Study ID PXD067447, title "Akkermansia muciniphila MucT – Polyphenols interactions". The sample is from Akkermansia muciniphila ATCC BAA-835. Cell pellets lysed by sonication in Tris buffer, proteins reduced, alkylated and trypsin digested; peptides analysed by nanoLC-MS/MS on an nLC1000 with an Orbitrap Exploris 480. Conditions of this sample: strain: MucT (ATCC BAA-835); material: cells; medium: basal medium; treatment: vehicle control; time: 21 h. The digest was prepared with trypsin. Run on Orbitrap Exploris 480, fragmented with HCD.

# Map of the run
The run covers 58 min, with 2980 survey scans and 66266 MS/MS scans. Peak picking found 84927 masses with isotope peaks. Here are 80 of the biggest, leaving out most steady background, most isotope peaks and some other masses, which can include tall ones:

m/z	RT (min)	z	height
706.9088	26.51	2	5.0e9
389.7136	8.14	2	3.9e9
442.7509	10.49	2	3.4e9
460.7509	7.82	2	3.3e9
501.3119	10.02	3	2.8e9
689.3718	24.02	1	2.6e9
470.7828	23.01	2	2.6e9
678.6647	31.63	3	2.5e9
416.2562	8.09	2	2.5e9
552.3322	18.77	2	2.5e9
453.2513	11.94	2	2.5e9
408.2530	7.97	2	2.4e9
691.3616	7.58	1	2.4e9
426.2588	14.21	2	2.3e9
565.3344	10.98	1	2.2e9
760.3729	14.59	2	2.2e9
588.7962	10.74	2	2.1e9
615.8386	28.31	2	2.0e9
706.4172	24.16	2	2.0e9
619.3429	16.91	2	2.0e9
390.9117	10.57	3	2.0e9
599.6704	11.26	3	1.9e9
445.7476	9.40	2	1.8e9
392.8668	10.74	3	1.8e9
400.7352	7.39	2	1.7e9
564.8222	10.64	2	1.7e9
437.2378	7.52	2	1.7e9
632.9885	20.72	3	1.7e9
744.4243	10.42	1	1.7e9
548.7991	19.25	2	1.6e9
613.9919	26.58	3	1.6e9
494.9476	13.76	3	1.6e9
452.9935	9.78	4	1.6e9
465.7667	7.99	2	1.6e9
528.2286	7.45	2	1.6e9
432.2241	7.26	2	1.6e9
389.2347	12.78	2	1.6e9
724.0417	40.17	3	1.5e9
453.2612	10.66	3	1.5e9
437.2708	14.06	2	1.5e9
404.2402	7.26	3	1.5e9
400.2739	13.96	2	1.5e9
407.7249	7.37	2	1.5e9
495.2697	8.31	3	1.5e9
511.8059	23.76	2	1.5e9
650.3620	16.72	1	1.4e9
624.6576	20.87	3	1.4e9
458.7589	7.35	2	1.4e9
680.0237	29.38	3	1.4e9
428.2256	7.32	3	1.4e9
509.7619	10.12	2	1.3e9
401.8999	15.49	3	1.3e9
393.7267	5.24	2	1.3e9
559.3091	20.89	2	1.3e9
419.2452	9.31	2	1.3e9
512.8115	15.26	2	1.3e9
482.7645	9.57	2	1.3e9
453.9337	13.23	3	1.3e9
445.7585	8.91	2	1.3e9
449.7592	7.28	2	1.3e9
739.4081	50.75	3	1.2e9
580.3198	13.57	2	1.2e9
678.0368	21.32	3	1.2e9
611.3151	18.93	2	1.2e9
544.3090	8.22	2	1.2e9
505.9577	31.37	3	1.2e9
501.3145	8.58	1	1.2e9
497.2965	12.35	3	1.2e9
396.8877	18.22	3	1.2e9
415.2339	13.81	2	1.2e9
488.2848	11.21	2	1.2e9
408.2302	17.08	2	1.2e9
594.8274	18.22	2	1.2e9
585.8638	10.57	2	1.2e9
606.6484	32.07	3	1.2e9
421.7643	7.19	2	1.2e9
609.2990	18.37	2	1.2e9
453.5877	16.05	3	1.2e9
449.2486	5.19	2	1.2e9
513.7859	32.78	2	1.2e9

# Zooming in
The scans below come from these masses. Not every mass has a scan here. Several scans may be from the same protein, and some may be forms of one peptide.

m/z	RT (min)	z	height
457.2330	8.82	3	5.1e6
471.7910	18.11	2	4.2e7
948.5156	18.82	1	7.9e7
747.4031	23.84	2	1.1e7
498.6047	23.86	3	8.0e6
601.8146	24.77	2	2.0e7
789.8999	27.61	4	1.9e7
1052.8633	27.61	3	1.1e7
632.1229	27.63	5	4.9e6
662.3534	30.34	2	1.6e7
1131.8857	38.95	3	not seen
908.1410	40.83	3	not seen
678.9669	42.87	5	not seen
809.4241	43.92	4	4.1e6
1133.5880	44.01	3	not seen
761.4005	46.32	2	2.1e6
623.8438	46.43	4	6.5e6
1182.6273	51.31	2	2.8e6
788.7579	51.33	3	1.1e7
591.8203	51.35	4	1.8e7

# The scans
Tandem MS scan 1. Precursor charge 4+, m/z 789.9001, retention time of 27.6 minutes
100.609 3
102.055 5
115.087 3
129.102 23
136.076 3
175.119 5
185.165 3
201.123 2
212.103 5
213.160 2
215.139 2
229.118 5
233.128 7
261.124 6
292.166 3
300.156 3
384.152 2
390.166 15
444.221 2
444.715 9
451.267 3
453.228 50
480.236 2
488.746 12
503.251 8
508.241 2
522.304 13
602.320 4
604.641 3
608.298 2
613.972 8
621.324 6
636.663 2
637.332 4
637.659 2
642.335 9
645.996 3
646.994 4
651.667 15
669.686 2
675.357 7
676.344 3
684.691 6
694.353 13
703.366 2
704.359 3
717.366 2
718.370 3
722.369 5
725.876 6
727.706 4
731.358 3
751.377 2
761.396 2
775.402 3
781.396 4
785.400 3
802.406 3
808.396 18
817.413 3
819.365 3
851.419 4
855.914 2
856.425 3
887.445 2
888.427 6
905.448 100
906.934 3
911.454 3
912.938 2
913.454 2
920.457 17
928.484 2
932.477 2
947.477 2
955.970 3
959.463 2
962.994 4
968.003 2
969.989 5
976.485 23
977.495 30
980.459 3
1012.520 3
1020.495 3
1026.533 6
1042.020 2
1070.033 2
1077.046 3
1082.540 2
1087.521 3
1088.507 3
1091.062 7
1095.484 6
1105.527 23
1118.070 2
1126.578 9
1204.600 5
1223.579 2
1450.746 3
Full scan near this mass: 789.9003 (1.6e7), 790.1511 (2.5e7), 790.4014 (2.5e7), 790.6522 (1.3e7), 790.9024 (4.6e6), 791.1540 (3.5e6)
Interpreted peaks: {"175.119": "y1 +R", "451.267": "y3 +YI", "522.304": "y4 +A", "637.332": "y5 +D", "694.353": "y6 +G", "808.396": "y7 +N", "905.448": "y8 +P", "453.228": "y8^2", "976.485": "y9 +A", "488.746": "y9^2", "1105.527": "y10 +E", "1204.600": "y11 +V", "292.166": "b2 +KY", "508.241": "b4 +SE", "621.324": "b5 +L", "722.369": "b6 +T", "851.419": "b7 +E", "980.459": "b8 +E", "1095.484": "b9 +D", "1223.579": "b10 +K", "676.344": "b11^2 +K", "1450.746": "b12 +V", "725.876": "b12^2", "920.457": "b15^2 +PYE", "613.972": "b15^3", "651.667": "b16^3 +I", "1026.533": "b17^2 +V", "684.691": "b17^3", "1091.062": "b18^2 +E", "727.706": "b18^3", "1126.578": "b19^2 +A", "751.377": "b19^3", "887.445": "y8-H2O", "888.427": "y8-NH3", "444.221": "y8-H2O^2", "444.715": "y8-NH3^2", "959.463": "y9-NH3", "480.236": "y9-NH3^2", "1087.521": "y10-H2O", "1088.507": "y10-NH3", "704.359": "b6-H2O", "717.366": "b12-NH3^2", "911.454": "b15-H2O^2", "1082.540": "b18-NH3^2", "785.400": "precursor-H2O^4", "185.165": "internal IV-CO", "201.123": "internal VE-CO", "212.103": "internal PN", "213.160": "internal IV", "215.139": "internal LT", "229.118": "internal VE", "233.128": "internal PY-CO", "261.124": "internal PY", "300.156": "internal VEA", "384.152": "internal PNGD", "390.166": "internal PYE", "503.251": "internal PYEI", "602.320": "internal PYEIV", "731.358": "internal PYEIVE", "102.055": "Imm-E", "136.076": "Imm-Y"}
Suggested sequence: KYSELTEEDKKVPYEIVEAPNGDAYIR
Match confidence: high, 99%
Runners-up: n/a
Source protein: Chaperone protein DnaK (dnaK, B2UKV6)

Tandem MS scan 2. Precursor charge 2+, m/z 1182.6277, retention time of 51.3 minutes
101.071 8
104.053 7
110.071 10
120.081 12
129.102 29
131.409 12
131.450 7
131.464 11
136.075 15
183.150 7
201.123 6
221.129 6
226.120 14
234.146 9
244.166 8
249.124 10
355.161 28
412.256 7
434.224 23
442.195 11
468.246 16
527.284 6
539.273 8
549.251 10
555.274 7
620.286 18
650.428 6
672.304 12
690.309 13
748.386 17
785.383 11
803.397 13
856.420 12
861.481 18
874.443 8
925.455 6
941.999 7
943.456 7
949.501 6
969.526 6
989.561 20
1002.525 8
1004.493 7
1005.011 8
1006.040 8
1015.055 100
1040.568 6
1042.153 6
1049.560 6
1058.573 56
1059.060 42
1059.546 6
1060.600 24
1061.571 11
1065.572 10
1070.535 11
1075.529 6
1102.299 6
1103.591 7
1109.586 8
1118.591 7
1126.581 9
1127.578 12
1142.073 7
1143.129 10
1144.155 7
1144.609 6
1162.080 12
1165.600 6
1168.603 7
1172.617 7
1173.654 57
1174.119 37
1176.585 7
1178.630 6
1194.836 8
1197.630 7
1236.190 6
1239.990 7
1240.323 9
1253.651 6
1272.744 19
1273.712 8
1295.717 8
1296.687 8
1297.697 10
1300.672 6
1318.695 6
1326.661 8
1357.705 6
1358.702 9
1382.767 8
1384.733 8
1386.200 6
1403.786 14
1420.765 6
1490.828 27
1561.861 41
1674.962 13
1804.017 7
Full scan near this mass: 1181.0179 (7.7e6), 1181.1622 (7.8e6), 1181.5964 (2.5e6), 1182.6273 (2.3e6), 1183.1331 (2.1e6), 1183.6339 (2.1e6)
Interpreted peaks: {"234.146": "y2 +SK", "434.224": "y4 +AE", "549.251": "y5 +D", "620.286": "y6 +A", "748.386": "y7 +K", "861.481": "y8 +L", "989.561": "y9 +K", "1060.600": "y10 +A", "1272.744": "y12 +VL", "1403.786": "y13 +M", "1490.828": "y14 +S", "1561.861": "y15 +A", "1674.962": "y16 +I", "1804.017": "y17 +E", "1015.055": "y19^2 +PQ", "1058.573": "y20^2 +S", "249.124": "b2 +TF", "690.309": "b6", "803.397": "b7 +I", "874.443": "b8 +A", "1109.586": "b21^2", "129.102": "y1-H2O", "1006.040": "y19-H2O^2", "1049.560": "y20-H2O^2", "672.304": "b6-H2O", "785.383": "b7-H2O", "856.420": "b8-H2O", "943.456": "b9-H2O", "221.129": "a2", "1174.119": "precursor-NH3^2", "226.120": "internal PQ", "355.161": "internal PQE", "442.195": "internal SPQE", "468.246": "internal PQEI", "101.071": "Imm-Q", "104.053": "Imm-M", "120.081": "Imm-F"}
Suggested sequence: TFSPQEIASMVLAKLKADAESK
Match confidence: high, 99%
Runners-up: n/a
Source protein: Chaperone protein DnaK (dnaK, B2UKV6)

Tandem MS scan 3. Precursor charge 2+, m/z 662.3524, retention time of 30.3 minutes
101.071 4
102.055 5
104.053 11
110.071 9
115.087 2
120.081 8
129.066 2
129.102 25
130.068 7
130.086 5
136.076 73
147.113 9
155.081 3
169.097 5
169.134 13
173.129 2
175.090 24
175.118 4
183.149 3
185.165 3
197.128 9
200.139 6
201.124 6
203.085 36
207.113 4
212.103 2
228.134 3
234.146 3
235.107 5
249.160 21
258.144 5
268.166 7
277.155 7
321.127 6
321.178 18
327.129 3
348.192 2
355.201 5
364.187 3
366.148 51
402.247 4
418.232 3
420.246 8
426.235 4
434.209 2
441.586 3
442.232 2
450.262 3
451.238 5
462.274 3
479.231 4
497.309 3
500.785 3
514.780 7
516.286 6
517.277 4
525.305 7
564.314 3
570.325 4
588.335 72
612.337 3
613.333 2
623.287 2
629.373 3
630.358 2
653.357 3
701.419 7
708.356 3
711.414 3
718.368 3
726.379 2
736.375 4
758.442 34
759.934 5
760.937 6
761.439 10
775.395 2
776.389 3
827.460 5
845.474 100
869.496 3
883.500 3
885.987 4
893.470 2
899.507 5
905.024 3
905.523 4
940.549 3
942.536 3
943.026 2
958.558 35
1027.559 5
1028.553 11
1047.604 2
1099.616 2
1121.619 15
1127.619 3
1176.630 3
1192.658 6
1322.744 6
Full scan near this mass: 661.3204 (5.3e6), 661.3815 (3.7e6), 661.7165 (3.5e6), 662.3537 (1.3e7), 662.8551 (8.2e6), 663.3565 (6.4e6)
Interpreted peaks: {"147.113": "y1 +K", "234.146": "y2 +S", "321.178": "y3 +S", "420.246": "y4 +V", "588.335": "y6 +PA", "701.419": "y7 +L", "758.442": "y8 +G", "845.474": "y9 +S", "958.558": "y10 +L", "1121.619": "y11 +Y", "1192.658": "y12 +A", "203.085": "b2 +MA", "366.148": "b3 +Y", "479.231": "b4 +L", "623.287": "b6 +SG", "736.375": "b7 +L", "129.102": "y1-H2O", "130.086": "y1-NH3", "570.325": "y6-H2O", "827.460": "y9-H2O", "940.549": "y10-H2O", "175.090": "a2", "451.238": "a4", "169.097": "internal PA", "173.129": "internal LS-CO", "201.124": "internal LS", "207.113": "internal AY-CO", "235.107": "internal AY", "249.160": "internal YL-CO", "258.144": "internal LSG", "268.166": "internal GLP", "277.155": "internal YL", "348.192": "internal AYL", "355.201": "internal SGLP", "364.187": "internal YLS", "442.232": "internal PAVSS", "104.053": "Imm-M", "136.076": "Imm-Y"}
Suggested sequence: MAYLSGLPAVSSK
Match confidence: high, 99%
Runners-up: n/a
Source protein: Thiazole synthase (thiG, B2UQ18)

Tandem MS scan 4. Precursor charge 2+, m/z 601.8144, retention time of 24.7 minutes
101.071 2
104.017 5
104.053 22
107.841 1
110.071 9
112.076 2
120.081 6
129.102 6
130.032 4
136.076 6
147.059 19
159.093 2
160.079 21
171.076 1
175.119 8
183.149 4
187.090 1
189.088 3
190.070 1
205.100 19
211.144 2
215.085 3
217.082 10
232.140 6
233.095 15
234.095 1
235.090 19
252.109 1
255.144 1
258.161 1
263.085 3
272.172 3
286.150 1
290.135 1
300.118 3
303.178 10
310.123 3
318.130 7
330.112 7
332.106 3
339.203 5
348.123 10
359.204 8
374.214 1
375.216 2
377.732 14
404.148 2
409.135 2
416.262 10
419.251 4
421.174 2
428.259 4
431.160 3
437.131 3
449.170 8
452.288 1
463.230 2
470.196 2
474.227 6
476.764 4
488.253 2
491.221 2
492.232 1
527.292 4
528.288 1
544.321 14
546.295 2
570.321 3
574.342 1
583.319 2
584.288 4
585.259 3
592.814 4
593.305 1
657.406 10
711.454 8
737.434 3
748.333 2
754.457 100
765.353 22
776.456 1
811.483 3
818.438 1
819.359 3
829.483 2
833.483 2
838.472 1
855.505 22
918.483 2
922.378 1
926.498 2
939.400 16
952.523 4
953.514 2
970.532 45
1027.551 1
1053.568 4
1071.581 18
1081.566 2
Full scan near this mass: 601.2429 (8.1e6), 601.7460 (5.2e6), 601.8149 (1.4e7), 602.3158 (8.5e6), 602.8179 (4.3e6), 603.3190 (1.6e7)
Interpreted peaks: {"175.119": "y1 +R", "232.140": "y2 +G", "303.178": "y3 +A", "416.262": "y4 +I", "544.321": "y5 +Q", "657.406": "y6 +L", "754.457": "y7 +P", "377.732": "y7^2", "855.505": "y8 +T", "428.259": "y8^2", "970.532": "y9 +D", "1071.581": "y10 +T", "233.095": "b2 +MT", "348.123": "b3 +D", "449.170": "b4 +T", "286.150": "y3-NH3", "527.292": "y5-NH3", "737.434": "y7-NH3", "838.472": "y8-NH3", "419.251": "y8-H2O^2", "952.523": "y9-H2O", "953.514": "y9-NH3", "476.764": "y9-H2O^2", "1053.568": "y10-H2O", "215.085": "b2-H2O", "330.112": "b3-H2O", "431.160": "b4-H2O", "205.100": "a2", "421.174": "a4", "592.814": "precursor-H2O^2", "593.305": "precursor-NH3^2", "183.149": "internal PL-CO", "189.088": "internal TD-CO", "211.144": "internal PL", "217.082": "internal TD", "300.118": "internal TDT-H2O", "318.130": "internal TDT", "339.203": "internal PLQ", "452.288": "internal PLQI", "101.071": "Imm-Q", "104.053": "Imm-M"}
Suggested sequence: MTDTPLQIAGR
Match confidence: high, 99%
Runners-up: n/a
Source protein: Thiazole synthase (thiG, B2UQ18)

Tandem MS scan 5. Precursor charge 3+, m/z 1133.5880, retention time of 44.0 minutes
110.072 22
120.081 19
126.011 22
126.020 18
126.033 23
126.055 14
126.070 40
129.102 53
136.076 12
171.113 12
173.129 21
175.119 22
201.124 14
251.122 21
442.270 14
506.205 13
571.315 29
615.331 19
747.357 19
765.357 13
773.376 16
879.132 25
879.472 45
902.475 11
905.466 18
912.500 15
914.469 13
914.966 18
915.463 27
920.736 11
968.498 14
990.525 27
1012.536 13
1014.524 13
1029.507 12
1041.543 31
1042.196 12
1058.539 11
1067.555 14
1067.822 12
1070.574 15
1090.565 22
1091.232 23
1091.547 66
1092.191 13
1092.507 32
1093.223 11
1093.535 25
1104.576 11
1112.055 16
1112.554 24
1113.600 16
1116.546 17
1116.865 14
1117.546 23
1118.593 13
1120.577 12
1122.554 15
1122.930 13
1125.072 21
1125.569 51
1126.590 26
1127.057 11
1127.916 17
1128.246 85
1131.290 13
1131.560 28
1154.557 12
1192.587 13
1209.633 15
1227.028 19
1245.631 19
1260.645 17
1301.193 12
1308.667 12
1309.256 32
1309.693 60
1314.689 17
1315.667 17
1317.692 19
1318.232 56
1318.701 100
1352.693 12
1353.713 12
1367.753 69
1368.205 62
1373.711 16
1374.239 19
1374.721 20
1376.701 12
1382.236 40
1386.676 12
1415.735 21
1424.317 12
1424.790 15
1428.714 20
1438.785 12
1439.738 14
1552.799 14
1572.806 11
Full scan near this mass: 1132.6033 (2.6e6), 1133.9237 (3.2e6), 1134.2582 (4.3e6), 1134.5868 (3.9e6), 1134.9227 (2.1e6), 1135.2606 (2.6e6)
Interpreted peaks: no ion series assigned
Suggested sequence: not identified

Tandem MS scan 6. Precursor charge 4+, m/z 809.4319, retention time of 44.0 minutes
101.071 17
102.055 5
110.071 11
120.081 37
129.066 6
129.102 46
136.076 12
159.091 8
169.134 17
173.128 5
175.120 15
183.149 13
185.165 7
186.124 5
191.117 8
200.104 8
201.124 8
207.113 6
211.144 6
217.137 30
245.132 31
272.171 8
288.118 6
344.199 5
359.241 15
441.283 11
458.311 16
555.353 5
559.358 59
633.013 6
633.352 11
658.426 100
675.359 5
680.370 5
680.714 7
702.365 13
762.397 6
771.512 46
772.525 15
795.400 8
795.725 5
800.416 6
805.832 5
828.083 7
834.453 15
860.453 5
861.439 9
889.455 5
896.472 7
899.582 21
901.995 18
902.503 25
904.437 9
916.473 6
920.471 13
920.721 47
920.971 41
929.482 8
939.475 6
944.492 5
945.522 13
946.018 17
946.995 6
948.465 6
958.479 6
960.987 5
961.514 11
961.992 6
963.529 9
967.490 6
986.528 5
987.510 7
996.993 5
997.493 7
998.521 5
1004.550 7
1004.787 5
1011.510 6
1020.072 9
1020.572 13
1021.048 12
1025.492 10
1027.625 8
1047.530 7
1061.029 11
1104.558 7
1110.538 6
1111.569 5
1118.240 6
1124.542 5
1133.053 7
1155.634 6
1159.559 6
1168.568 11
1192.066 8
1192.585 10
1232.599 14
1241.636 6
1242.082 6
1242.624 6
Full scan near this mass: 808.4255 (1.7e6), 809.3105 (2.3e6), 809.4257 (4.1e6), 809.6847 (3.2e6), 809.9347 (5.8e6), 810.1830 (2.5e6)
Interpreted peaks: {"175.120": "y1 +R", "359.241": "y3 +AL", "458.311": "y4 +V", "559.358": "y5 +T", "658.426": "y6 +V", "771.512": "y7 +I", "899.582": "y8 +Q", "1027.625": "y10 +GA", "245.132": "b2 +LM", "344.199": "b3 +V", "834.453": "b8", "904.437": "b17^2", "960.987": "b18^2 +L", "1025.492": "b19^2 +E", "1061.029": "b20^2 +A", "1104.558": "b21^2 +S", "1133.053": "b22^2 +G", "1168.568": "b23^2 +A", "1232.599": "b24^2 +Q", "441.283": "y4-NH3", "795.400": "b15-H2O^2", "1124.542": "b22-NH3^2", "1159.559": "b23-H2O^2", "217.137": "a2", "129.066": "internal GA", "173.128": "internal VT-CO", "186.124": "internal GK", "200.104": "internal AQ", "201.124": "internal VT", "288.118": "internal EAS", "101.071": "Imm-Q", "102.055": "Imm-E", "120.081": "Imm-F"}
Suggested sequence: LMVGTGKFPSNESMKEALEASGAQIVTVALR
Match confidence: high, 99%
Runners-up: n/a
Source protein: Thiazole synthase (thiG, B2UQ18)

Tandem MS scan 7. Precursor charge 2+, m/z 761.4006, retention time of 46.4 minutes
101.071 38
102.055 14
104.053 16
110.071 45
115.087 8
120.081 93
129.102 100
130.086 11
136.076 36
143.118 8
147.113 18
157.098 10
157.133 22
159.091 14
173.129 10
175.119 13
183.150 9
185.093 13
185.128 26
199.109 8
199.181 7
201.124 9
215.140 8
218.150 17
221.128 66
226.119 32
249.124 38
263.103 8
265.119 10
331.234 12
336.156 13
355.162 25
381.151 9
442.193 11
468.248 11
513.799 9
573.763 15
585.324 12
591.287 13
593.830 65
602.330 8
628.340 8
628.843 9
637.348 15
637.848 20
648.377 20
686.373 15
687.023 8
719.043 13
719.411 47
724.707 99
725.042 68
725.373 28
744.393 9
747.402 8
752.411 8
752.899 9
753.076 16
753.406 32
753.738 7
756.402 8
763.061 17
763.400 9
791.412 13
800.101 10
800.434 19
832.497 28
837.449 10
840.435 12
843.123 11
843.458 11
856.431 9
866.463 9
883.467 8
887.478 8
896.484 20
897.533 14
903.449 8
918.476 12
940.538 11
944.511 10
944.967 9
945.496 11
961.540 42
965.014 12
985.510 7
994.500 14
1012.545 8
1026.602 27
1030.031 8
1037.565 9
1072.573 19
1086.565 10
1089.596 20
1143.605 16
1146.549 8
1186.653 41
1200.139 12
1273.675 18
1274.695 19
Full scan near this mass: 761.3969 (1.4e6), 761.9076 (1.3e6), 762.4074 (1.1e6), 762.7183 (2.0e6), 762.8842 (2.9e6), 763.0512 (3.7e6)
Compared with scan 2, the neutral mass is about 842.45 Da lighter. Recurring here: scan 2's b2. Moved by the same mass: scan 2's y9 to 147.113 (y1 here), y10 to 218.150 (y2 here), y14 to 648.377 (y6 here), y15 to 719.411 (y7 here), y16 to 832.497 (y8 here).
Interpreted peaks: {"147.113": "y1 +K", "218.150": "y2 +A", "331.234": "y3 +L", "648.377": "y6 +SMV", "719.411": "y7 +A", "832.497": "y8 +I", "961.540": "y9 +E", "1089.596": "y10 +Q", "1186.653": "y11 +P", "593.830": "y11^2", "1273.675": "y12 +S", "637.348": "y12^2", "249.124": "b2 +TF", "336.156": "b3 +S", "129.102": "y1-H2O", "130.086": "y1-NH3", "201.124": "y2-NH3", "944.511": "y9-NH3", "1072.573": "y10-NH3", "628.340": "y12-H2O^2", "221.128": "a2", "355.162": "internal PQE", "442.193": "internal SPQE", "468.248": "internal PQEI", "101.071": "Imm-Q", "102.055": "Imm-E", "104.053": "Imm-M", "120.081": "Imm-F", "628.843": "y12-H2O^2 M+1", "637.848": "y12^2 M+1"}
Suggested sequence: TFSPQEIASMVLAK
Match confidence: high, 99%
Runners-up: n/a
Source protein: Chaperone protein DnaK (dnaK, B2UKV6)

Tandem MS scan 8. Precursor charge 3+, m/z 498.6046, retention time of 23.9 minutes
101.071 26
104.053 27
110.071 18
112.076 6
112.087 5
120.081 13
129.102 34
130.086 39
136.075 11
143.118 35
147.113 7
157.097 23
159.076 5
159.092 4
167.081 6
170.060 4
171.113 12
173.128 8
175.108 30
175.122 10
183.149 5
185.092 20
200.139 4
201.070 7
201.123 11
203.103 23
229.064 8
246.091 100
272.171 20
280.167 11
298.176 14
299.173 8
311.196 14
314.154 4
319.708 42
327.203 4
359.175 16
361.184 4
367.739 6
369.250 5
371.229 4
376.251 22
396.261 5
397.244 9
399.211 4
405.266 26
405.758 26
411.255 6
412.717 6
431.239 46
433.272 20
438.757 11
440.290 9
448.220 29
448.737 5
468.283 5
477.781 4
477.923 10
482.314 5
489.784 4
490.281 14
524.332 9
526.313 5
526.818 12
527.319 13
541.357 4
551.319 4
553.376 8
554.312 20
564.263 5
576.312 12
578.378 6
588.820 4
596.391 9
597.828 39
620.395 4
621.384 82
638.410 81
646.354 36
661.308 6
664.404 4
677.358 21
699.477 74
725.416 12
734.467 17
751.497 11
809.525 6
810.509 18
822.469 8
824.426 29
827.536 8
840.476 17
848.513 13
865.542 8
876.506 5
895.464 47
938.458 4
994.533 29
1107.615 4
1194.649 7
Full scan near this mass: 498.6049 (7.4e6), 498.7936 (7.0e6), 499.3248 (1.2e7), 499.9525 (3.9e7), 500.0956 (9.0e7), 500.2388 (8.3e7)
Interpreted peaks: {"175.122": "y1 +R", "361.184": "y3 +GE", "448.220": "y4 +S", "576.312": "y5 +K", "677.358": "y6 +T", "824.426": "y7 +F", "412.717": "y7^2", "895.464": "y8 +A", "994.533": "y9 +V", "1107.615": "y10 +I", "554.312": "y10^2", "1194.649": "y11 +S", "597.828": "y11^2", "646.354": "y12^2 +P", "431.239": "y12^3", "203.103": "b2 +TT", "588.820": "y11-H2O^2", "185.092": "b2-H2O", "175.108": "a2", "280.167": "internal PSI-H2O", "298.176": "internal PSI", "371.229": "internal SIVA", "397.244": "internal PSIV", "468.283": "internal PSIVA", "112.087": "Imm-R-NH3", "120.081": "Imm-F"}
Suggested sequence: TTPSIVAFTKSGER
Match confidence: high, 99%
Runners-up: n/a
Source protein: Chaperone protein DnaK (dnaK, B2UKV6)
Likely interfering peptide: MNLPIRPR (2+), giving b2 246.091, y2 272.171, b3 359.175, y4 541.357, y5 638.410, b6 725.416, y6 751.497, b7 822.469, y7 865.542

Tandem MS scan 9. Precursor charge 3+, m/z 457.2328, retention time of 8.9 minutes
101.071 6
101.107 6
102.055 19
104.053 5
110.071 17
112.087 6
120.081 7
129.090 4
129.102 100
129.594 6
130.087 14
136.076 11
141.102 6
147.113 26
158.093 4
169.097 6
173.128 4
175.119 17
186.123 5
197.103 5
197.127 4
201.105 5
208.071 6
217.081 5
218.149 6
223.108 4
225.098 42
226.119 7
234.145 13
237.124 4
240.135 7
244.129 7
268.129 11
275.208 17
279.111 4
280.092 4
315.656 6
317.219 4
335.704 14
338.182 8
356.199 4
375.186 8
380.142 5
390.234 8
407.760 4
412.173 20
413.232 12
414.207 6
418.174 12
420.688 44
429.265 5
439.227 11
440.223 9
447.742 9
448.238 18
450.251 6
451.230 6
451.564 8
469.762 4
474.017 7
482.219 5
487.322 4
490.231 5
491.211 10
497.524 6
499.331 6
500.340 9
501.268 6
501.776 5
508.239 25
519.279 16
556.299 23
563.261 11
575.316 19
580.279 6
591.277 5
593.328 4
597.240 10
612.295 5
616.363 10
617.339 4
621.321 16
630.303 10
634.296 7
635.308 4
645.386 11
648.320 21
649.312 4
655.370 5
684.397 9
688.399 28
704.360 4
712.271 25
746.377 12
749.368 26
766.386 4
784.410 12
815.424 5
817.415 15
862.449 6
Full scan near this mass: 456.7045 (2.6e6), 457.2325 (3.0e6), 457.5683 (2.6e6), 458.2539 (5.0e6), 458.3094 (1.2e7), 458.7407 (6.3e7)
Interpreted peaks: {"147.113": "y1 +K", "275.208": "y2 +K", "390.234": "y3 +D", "519.279": "y4 +E", "648.320": "y5 +E", "749.368": "y6 +T", "375.186": "y6^2", "862.449": "y7 +L", "508.239": "b4", "621.321": "b5 +L", "612.295": "b10^2", "129.102": "y1-H2O", "130.087": "y1-NH3", "129.594": "y2-NH3^2", "501.268": "y4-H2O", "630.303": "y5-H2O", "315.656": "y5-H2O^2", "490.231": "b4-H2O", "491.211": "b4-NH3", "704.360": "b6-H2O", "482.219": "b8-NH3^2", "101.107": "a1", "593.328": "a5", "451.230": "precursor-H2O^3", "451.564": "precursor-NH3^3", "102.055": "Imm-E", "136.076": "Imm-Y"}
Suggested sequence: KYSELTEEDKK
Match confidence: high, 99%
Runners-up: n/a
Source protein: Chaperone protein DnaK (dnaK, B2UKV6)

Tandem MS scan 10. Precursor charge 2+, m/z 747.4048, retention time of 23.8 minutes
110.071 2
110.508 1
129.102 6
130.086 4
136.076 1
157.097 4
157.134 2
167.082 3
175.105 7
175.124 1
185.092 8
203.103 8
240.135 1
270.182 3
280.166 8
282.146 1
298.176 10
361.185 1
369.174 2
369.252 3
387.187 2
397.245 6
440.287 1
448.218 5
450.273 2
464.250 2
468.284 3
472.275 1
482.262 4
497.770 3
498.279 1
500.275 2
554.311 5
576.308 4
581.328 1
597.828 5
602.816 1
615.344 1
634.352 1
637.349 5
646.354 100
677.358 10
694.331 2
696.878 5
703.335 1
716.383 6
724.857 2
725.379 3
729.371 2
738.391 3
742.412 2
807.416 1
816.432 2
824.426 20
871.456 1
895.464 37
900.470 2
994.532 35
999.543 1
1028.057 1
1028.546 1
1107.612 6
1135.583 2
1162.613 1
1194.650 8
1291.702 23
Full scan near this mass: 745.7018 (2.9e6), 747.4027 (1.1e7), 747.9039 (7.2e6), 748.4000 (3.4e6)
Same neutral mass as scan 8, in a different charge state and at about the same time. Shared peaks include that scan's y7, y8, y9, y10, y10^2, y11, y11^2 and y12^2.
Interpreted peaks: {"361.185": "y3 +GER", "448.218": "y4 +S", "576.308": "y5 +K", "677.358": "y6 +T", "824.426": "y7 +F", "895.464": "y8 +A", "994.532": "y9 +V", "497.770": "y9^2", "1107.612": "y10 +I", "554.311": "y10^2", "1194.650": "y11 +S", "597.828": "y11^2", "1291.702": "y12 +P", "646.354": "y12^2", "696.878": "y13^2 +T", "203.103": "b2 +TT", "387.187": "b4 +PS", "500.275": "b5 +I", "637.349": "y12-H2O^2", "185.092": "b2-H2O", "282.146": "b3-H2O", "369.174": "b4-H2O", "482.262": "b5-H2O", "581.328": "b6-H2O", "175.105": "a2", "472.275": "a5", "738.391": "precursor-H2O^2", "280.166": "internal PSI-H2O", "298.176": "internal PSI", "397.245": "internal PSIV", "464.250": "internal FTKS", "468.284": "internal PSIVA"}
Suggested sequence: TTPSIVAFTKSGER
Match confidence: high, 99%
Runners-up: n/a
Source protein: Chaperone protein DnaK (dnaK, B2UKV6)

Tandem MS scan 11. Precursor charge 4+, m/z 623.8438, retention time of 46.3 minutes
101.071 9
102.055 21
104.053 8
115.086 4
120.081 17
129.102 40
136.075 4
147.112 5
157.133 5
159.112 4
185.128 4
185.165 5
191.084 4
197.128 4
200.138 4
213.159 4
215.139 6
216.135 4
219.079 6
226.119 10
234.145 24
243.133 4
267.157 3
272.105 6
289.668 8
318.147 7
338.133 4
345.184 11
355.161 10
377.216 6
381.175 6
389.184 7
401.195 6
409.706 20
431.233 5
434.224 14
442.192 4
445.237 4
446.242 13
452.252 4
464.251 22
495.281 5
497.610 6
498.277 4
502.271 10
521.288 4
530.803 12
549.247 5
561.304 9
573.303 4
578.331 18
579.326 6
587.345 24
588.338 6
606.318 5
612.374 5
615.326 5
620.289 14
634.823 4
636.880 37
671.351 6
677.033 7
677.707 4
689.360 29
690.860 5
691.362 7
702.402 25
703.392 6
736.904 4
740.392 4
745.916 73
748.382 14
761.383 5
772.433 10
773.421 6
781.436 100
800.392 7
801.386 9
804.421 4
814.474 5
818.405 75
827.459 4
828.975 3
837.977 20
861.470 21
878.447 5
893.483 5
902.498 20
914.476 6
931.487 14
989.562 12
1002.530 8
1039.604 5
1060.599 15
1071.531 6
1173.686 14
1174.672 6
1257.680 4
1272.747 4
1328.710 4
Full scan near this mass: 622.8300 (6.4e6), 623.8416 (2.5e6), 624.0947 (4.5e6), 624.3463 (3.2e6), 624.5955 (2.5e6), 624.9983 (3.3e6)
Against scan 2, this peptide measures about 128.11 Da heavier. The peaks in common include scan 2's y4, y5, y6, y7, y8, y9, y10 and y12. Moved by the same mass: scan 2's b6 to 818.405 (b7 here), b7 to 931.487 (b8 here), b8 to 1002.530 (b9 here).
Interpreted peaks: {"147.112": "y1 +K", "234.145": "y2 +S", "434.224": "y4 +AE", "549.247": "y5 +D", "620.289": "y6 +A", "748.382": "y7 +K", "861.470": "y8 +L", "431.233": "y8^2", "989.562": "y9 +K", "495.281": "y9^2", "1060.599": "y10 +A", "530.803": "y10^2", "1173.686": "y11 +L", "587.345": "y11^2", "1272.747": "y12 +V", "636.880": "y12^2", "702.402": "y13^2 +M", "745.916": "y14^2 +S", "497.610": "y14^3", "781.436": "y15^2 +A", "521.288": "y15^3", "837.977": "y16^2 +I", "902.498": "y17^2 +E", "677.033": "y19^3 +PQ", "377.216": "b3 +KTF", "464.251": "b4 +S", "561.304": "b5 +P", "689.360": "b6 +Q", "345.184": "b6^2", "818.405": "b7 +E", "409.706": "b7^2", "931.487": "b8 +I", "1002.530": "b9 +A", "129.102": "y1-H2O", "216.135": "y2-H2O", "736.904": "y14-H2O^2", "772.433": "y15-H2O^2", "828.975": "y16-H2O^2", "893.483": "y17-H2O^2", "446.242": "b4-H2O", "671.351": "b6-H2O", "800.392": "b7-H2O", "801.386": "b7-NH3", "401.195": "b7-NH3^2", "157.133": "internal IA-CO", "185.128": "internal IA", "185.165": "internal VL-CO", "191.084": "internal SM-CO", "200.138": "internal AK", "213.159": "internal VL", "215.139": "internal EI-CO", "219.079": "internal SM", "226.119": "internal PQ", "243.133": "internal EI", "318.147": "internal SMV", "355.161": "internal PQE", "389.184": "internal ASMV", "442.192": "internal SPQE", "101.071": "Imm-Q", "102.055": "Imm-E", "104.053": "Imm-M", "120.081": "Imm-F"}
Suggested sequence: KTFSPQEIASMVLAKLKADAESK
Match confidence: high, 99%
Runners-up: n/a
Source protein: Chaperone protein DnaK (dnaK, B2UKV6)

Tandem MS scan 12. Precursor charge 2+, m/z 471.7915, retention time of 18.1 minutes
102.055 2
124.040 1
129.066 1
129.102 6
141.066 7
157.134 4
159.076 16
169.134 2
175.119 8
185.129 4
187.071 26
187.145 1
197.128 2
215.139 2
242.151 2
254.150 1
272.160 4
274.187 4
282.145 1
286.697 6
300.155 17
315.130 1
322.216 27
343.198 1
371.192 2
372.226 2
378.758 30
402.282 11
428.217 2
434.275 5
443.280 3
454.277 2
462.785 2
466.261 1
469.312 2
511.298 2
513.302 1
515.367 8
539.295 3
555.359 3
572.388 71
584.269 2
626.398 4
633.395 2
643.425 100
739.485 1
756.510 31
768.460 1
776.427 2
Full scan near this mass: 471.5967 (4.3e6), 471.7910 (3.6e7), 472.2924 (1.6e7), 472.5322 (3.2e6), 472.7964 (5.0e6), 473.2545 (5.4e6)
Interpreted peaks: {"175.119": "y1 +R", "274.187": "y2 +V", "402.282": "y3 +K", "515.367": "y4 +L", "572.388": "y5 +G", "286.697": "y5^2", "643.425": "y6 +A", "322.216": "y6^2", "756.510": "y7 +I", "378.758": "y7^2", "443.280": "y8^2 +E", "187.071": "b2 +GE", "300.155": "b3 +I", "371.192": "b4 +A", "428.217": "b5 +G", "768.460": "b8 +LKV", "555.359": "y5-NH3", "626.398": "y6-NH3", "739.485": "y7-NH3", "434.275": "y8-H2O^2", "282.145": "b3-H2O", "159.076": "a2", "272.160": "a3", "343.198": "a4", "462.785": "precursor-H2O^2", "129.066": "internal AG", "157.134": "internal IA-CO", "185.129": "internal IA", "242.151": "internal IAG", "102.055": "Imm-E"}
Suggested sequence: GEIAGLKVR
Match confidence: high, 99%
Runners-up: n/a
Source protein: Chaperone protein DnaK (dnaK, B2UKV6)

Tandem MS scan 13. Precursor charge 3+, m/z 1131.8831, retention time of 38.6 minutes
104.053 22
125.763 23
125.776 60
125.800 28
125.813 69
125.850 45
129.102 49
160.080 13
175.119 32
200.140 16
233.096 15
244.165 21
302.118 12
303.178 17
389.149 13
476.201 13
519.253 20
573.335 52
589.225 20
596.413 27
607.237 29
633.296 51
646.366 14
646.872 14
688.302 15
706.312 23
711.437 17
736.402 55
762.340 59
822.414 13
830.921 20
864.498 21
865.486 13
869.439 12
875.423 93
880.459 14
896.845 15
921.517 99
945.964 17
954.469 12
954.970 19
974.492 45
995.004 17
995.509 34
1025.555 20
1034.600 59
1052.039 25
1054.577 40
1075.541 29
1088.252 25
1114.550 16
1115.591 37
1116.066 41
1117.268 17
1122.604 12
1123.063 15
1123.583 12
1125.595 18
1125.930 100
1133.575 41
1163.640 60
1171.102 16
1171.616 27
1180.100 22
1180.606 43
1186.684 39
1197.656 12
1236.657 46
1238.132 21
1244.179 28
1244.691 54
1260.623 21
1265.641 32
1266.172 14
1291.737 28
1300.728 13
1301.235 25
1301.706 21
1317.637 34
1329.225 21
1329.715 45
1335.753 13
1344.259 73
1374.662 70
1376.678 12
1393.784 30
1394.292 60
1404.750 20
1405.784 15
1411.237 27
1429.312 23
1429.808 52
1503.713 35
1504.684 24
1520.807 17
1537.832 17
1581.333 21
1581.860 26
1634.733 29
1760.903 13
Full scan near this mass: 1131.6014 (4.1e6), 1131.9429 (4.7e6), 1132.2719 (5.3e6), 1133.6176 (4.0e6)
Interpreted peaks: {"175.119": "y1 +R", "303.178": "y3 +GA", "519.253": "y5 +SE", "633.296": "y6 +N", "762.340": "y7 +E", "875.423": "y8 +L", "974.492": "y9 +V", "1075.541": "y10 +T", "1260.623": "y12 +QG", "1317.637": "y13 +G", "1374.662": "y14 +G", "1503.713": "y15 +E", "1634.733": "y16 +M", "200.140": "b2 +AK", "596.413": "b6", "711.437": "b7 +D", "830.921": "b16^2", "880.459": "b17^2 +V", "1114.550": "y11-H2O", "822.414": "b16-NH3^2", "476.201": "internal C(pam)MAV", "104.053": "Imm-M"}
Suggested sequence: AKILGIDLGTTNSC(pam)MAVMEGGQGTVLENSEGAR
Match confidence: medium, 65%
Runners-up: n/a
Source protein: Chaperone protein DnaK (dnaK, B2UKV6), if the peptide is right

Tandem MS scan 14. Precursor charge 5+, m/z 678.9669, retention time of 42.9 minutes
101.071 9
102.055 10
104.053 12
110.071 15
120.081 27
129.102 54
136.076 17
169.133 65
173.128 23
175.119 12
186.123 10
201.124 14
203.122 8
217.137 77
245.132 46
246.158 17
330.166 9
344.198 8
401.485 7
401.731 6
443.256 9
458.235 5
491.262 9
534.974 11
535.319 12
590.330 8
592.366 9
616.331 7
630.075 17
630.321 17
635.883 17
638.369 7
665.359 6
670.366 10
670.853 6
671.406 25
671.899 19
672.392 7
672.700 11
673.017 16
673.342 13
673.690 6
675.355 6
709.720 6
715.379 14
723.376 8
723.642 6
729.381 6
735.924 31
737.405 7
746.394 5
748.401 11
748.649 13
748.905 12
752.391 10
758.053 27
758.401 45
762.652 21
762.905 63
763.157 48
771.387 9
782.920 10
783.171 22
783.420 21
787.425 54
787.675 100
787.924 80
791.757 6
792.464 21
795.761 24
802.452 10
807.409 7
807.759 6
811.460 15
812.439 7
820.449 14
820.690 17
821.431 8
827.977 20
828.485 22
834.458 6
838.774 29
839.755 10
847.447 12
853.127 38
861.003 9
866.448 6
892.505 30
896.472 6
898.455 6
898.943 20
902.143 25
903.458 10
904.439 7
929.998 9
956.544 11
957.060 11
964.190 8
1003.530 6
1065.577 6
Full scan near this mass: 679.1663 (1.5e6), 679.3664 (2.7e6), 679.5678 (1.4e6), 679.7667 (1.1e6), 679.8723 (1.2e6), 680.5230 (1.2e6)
Compared with scan 6, the neutral mass is about 156.10 Da heavier. Recurring here: scan 6's b2, b3, b8, b17^2 and y1.
Interpreted peaks: {"175.119": "y1 +R", "592.366": "y11^2", "635.883": "y12^2 +S", "671.406": "y13^2 +A", "735.924": "y14^2 +E", "792.464": "y15^2 +L", "827.977": "y16^2 +A", "892.505": "y17^2 +E", "956.544": "y18^2 +K", "1065.577": "y20^2 +SM", "791.757": "y22^3 +NE", "853.127": "y24^3 +PS", "902.143": "y25^3 +F", "245.132": "b2 +LM", "344.198": "b3 +V", "834.458": "b8", "904.439": "b17^2", "670.366": "b7-NH3", "217.137": "a2", "675.355": "precursor-H2O^5", "101.071": "Imm-Q", "102.055": "Imm-E", "104.053": "Imm-M", "120.081": "Imm-F", "828.485": "y16^2 M+1"}
Suggested sequence: LMVGTGKFPSNESMKEALEASGAQIVTVALRR
Match confidence: fairly high, 90%
Runners-up: n/a
Source protein: Thiazole synthase (thiG, B2UQ18)

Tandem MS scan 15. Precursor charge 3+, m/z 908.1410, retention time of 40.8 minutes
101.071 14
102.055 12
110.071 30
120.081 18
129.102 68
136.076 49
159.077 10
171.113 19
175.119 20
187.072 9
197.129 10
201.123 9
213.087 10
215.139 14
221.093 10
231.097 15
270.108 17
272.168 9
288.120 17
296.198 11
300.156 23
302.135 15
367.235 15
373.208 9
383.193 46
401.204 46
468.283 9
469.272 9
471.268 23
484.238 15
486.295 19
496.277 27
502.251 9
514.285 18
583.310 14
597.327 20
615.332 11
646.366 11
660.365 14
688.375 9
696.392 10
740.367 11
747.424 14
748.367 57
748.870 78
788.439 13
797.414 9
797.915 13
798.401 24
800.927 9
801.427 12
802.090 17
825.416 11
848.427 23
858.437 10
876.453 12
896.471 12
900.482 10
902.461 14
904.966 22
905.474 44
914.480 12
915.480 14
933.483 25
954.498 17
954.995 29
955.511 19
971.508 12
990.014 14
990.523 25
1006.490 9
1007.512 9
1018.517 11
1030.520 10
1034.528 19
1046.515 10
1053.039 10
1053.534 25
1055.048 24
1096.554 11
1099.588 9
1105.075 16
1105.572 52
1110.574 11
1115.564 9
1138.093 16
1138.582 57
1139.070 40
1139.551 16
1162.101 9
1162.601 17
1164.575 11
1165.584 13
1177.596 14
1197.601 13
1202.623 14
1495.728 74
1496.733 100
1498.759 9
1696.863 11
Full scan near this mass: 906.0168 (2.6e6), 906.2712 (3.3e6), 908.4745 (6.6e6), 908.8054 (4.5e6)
Interpreted peaks: {"788.439": "y7", "1164.575": "y10 +FND", "1495.728": "y13 +PAY", "748.367": "y13^2", "797.915": "y14^2 +V", "848.427": "y15^2 +T", "904.966": "y16^2 +I", "954.498": "y17^2 +V", "990.014": "y18^2 +A", "1105.075": "y20^2 +TE", "171.113": "b2 +LG", "300.156": "b3 +E", "401.204": "b4 +T", "514.285": "b5 +I", "615.332": "b6 +T", "914.480": "b9 +EAV", "1202.623": "b22^2", "129.102": "y1-H2O", "1096.554": "y20-NH3^2", "383.193": "b4-H2O", "496.277": "b5-H2O", "597.327": "b6-H2O", "797.414": "b8-H2O", "896.471": "b9-H2O", "373.208": "a4", "486.295": "a5", "902.461": "precursor-NH3^3", "270.108": "internal GET-H2O", "288.120": "internal GET", "302.135": "internal TEA", "101.071": "Imm-Q", "102.055": "Imm-E", "120.081": "Imm-F", "136.076": "Imm-Y", "748.870": "y13^2 M+1", "905.474": "y16^2 M+1", "915.480": "b9 M+1", "954.995": "y17^2 M+1", "990.523": "y18^2 M+1", "1165.584": "y10 M+1", "1496.733": "y13 M+1"}
Suggested sequence: LGETITEAVITVPAYFNDAQRNATK
Match confidence: high, 99%
Runners-up: n/a
Source protein: Chaperone protein DnaK (dnaK, B2UKV6)

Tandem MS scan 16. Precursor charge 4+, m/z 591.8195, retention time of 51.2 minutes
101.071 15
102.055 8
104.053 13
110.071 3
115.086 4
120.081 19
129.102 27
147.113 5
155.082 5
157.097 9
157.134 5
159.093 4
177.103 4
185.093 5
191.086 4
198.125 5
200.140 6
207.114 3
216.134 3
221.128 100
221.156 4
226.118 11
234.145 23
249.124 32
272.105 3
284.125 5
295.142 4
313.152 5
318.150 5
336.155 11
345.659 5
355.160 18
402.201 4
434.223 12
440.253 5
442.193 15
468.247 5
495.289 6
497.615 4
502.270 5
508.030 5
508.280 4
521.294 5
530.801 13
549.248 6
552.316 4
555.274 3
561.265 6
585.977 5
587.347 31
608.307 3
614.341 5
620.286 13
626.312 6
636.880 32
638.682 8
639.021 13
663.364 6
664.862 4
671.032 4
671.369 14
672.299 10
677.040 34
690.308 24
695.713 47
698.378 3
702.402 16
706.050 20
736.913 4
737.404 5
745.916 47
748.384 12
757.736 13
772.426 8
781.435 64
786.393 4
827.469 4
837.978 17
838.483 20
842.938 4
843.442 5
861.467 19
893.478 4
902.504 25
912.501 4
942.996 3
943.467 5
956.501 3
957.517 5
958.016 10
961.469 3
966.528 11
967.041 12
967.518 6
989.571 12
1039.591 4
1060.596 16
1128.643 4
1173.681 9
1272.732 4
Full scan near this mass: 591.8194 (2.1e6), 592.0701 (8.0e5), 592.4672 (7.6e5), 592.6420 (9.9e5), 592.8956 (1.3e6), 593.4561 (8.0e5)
The same neutral mass as scan 2, at another charge and at about the same time. Shared peaks include scan 2's y2, y4, y5, y6, y7, y8, y9 and y10.
Interpreted peaks: {"147.113": "y1 +K", "234.145": "y2 +S", "434.223": "y4 +AE", "549.248": "y5 +D", "620.286": "y6 +A", "748.384": "y7 +K", "861.467": "y8 +L", "989.571": "y9 +K", "495.289": "y9^2", "1060.596": "y10 +A", "530.801": "y10^2", "1173.681": "y11 +L", "587.347": "y11^2", "636.880": "y12^2 +V", "702.402": "y13^2 +M", "745.916": "y14^2 +S", "497.615": "y14^3", "781.435": "y15^2 +A", "521.294": "y15^3", "837.978": "y16^2 +I", "902.504": "y17^2 +E", "966.528": "y18^2 +Q", "677.040": "y19^3 +P", "508.030": "y19^4", "706.050": "y20^3 +S", "249.124": "b2 +TF", "336.155": "b3 +S", "561.265": "b5 +PQ", "690.308": "b6 +E", "961.469": "b9 +IAS", "129.102": "y1-H2O", "216.134": "y2-H2O", "736.913": "y14-H2O^2", "737.404": "y14-NH3^2", "772.426": "y15-H2O^2", "958.016": "y18-NH3^2", "318.150": "b3-H2O", "672.299": "b6-H2O", "943.467": "b9-H2O", "957.517": "b18-NH3^2", "221.128": "a2", "157.097": "internal SP-CO", "185.093": "internal SP", "198.125": "internal PQ-CO", "200.140": "internal AK", "226.118": "internal PQ", "295.142": "internal SPQ-H2O", "313.152": "internal SPQ", "355.160": "internal PQE", "442.193": "internal SPQE", "468.247": "internal PQEI", "626.312": "internal PQEIAS", "101.071": "Imm-Q", "102.055": "Imm-E", "104.053": "Imm-M", "120.081": "Imm-F", "508.280": "y19^4 M+1", "838.483": "y16^2 M+1"}
Suggested sequence: TFSPQEIASMVLAKLKADAESK
Match confidence: high, 99%
Runners-up: n/a
Source protein: Chaperone protein DnaK (dnaK, B2UKV6)

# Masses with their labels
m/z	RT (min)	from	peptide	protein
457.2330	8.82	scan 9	KYSELTEEDKK	dnaK
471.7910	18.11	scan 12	GEIAGLKVR	dnaK
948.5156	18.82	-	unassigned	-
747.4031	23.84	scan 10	TTPSIVAFTKSGER	dnaK
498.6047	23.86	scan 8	TTPSIVAFTKSGER	dnaK
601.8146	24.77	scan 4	MTDTPLQIAGR	thiG
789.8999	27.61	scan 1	KYSELTEEDKKVPYEIVEAPNGDAYIR	dnaK
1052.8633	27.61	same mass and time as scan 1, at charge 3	KYSELTEEDKKVPYEIVEAPNGDAYIR	dnaK
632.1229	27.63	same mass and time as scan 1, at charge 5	KYSELTEEDKKVPYEIVEAPNGDAYIR	dnaK
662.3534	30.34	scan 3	MAYLSGLPAVSSK	thiG
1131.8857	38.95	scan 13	AKILGIDLGTTNSC(pam)MAVMEGGQGTVLENSEGAR (uncertain)	dnaK, if the peptide is right
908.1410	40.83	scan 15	LGETITEAVITVPAYFNDAQRNATK	dnaK
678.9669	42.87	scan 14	LMVGTGKFPSNESMKEALEASGAQIVTVALRR	thiG
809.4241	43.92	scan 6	LMVGTGKFPSNESMKEALEASGAQIVTVALR	thiG
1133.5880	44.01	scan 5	unassigned	-
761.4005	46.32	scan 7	TFSPQEIASMVLAK	dnaK
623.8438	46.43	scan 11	KTFSPQEIASMVLAKLKADAESK	dnaK
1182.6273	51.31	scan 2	TFSPQEIASMVLAKLKADAESK	dnaK
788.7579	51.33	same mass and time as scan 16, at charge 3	TFSPQEIASMVLAKLKADAESK	dnaK
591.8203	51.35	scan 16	TFSPQEIASMVLAKLKADAESK	dnaK

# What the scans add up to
- Scans 1, 2, 7, 8, 9, 10, 11, 12, 15 and 16: 8 peptides of Chaperone protein DnaK (dnaK, B2UKV6). These scans cover residues 35-48, 76-102, 110-157 and 160-168 of its 642 residues. Scan 13 may belong here too.
- Scans 3, 4, 6 and 14: 4 peptides of Thiazole synthase (thiG, B2UQ18). These scans cover residues 1-11, 17-48 and 236-248 of its 260 residues.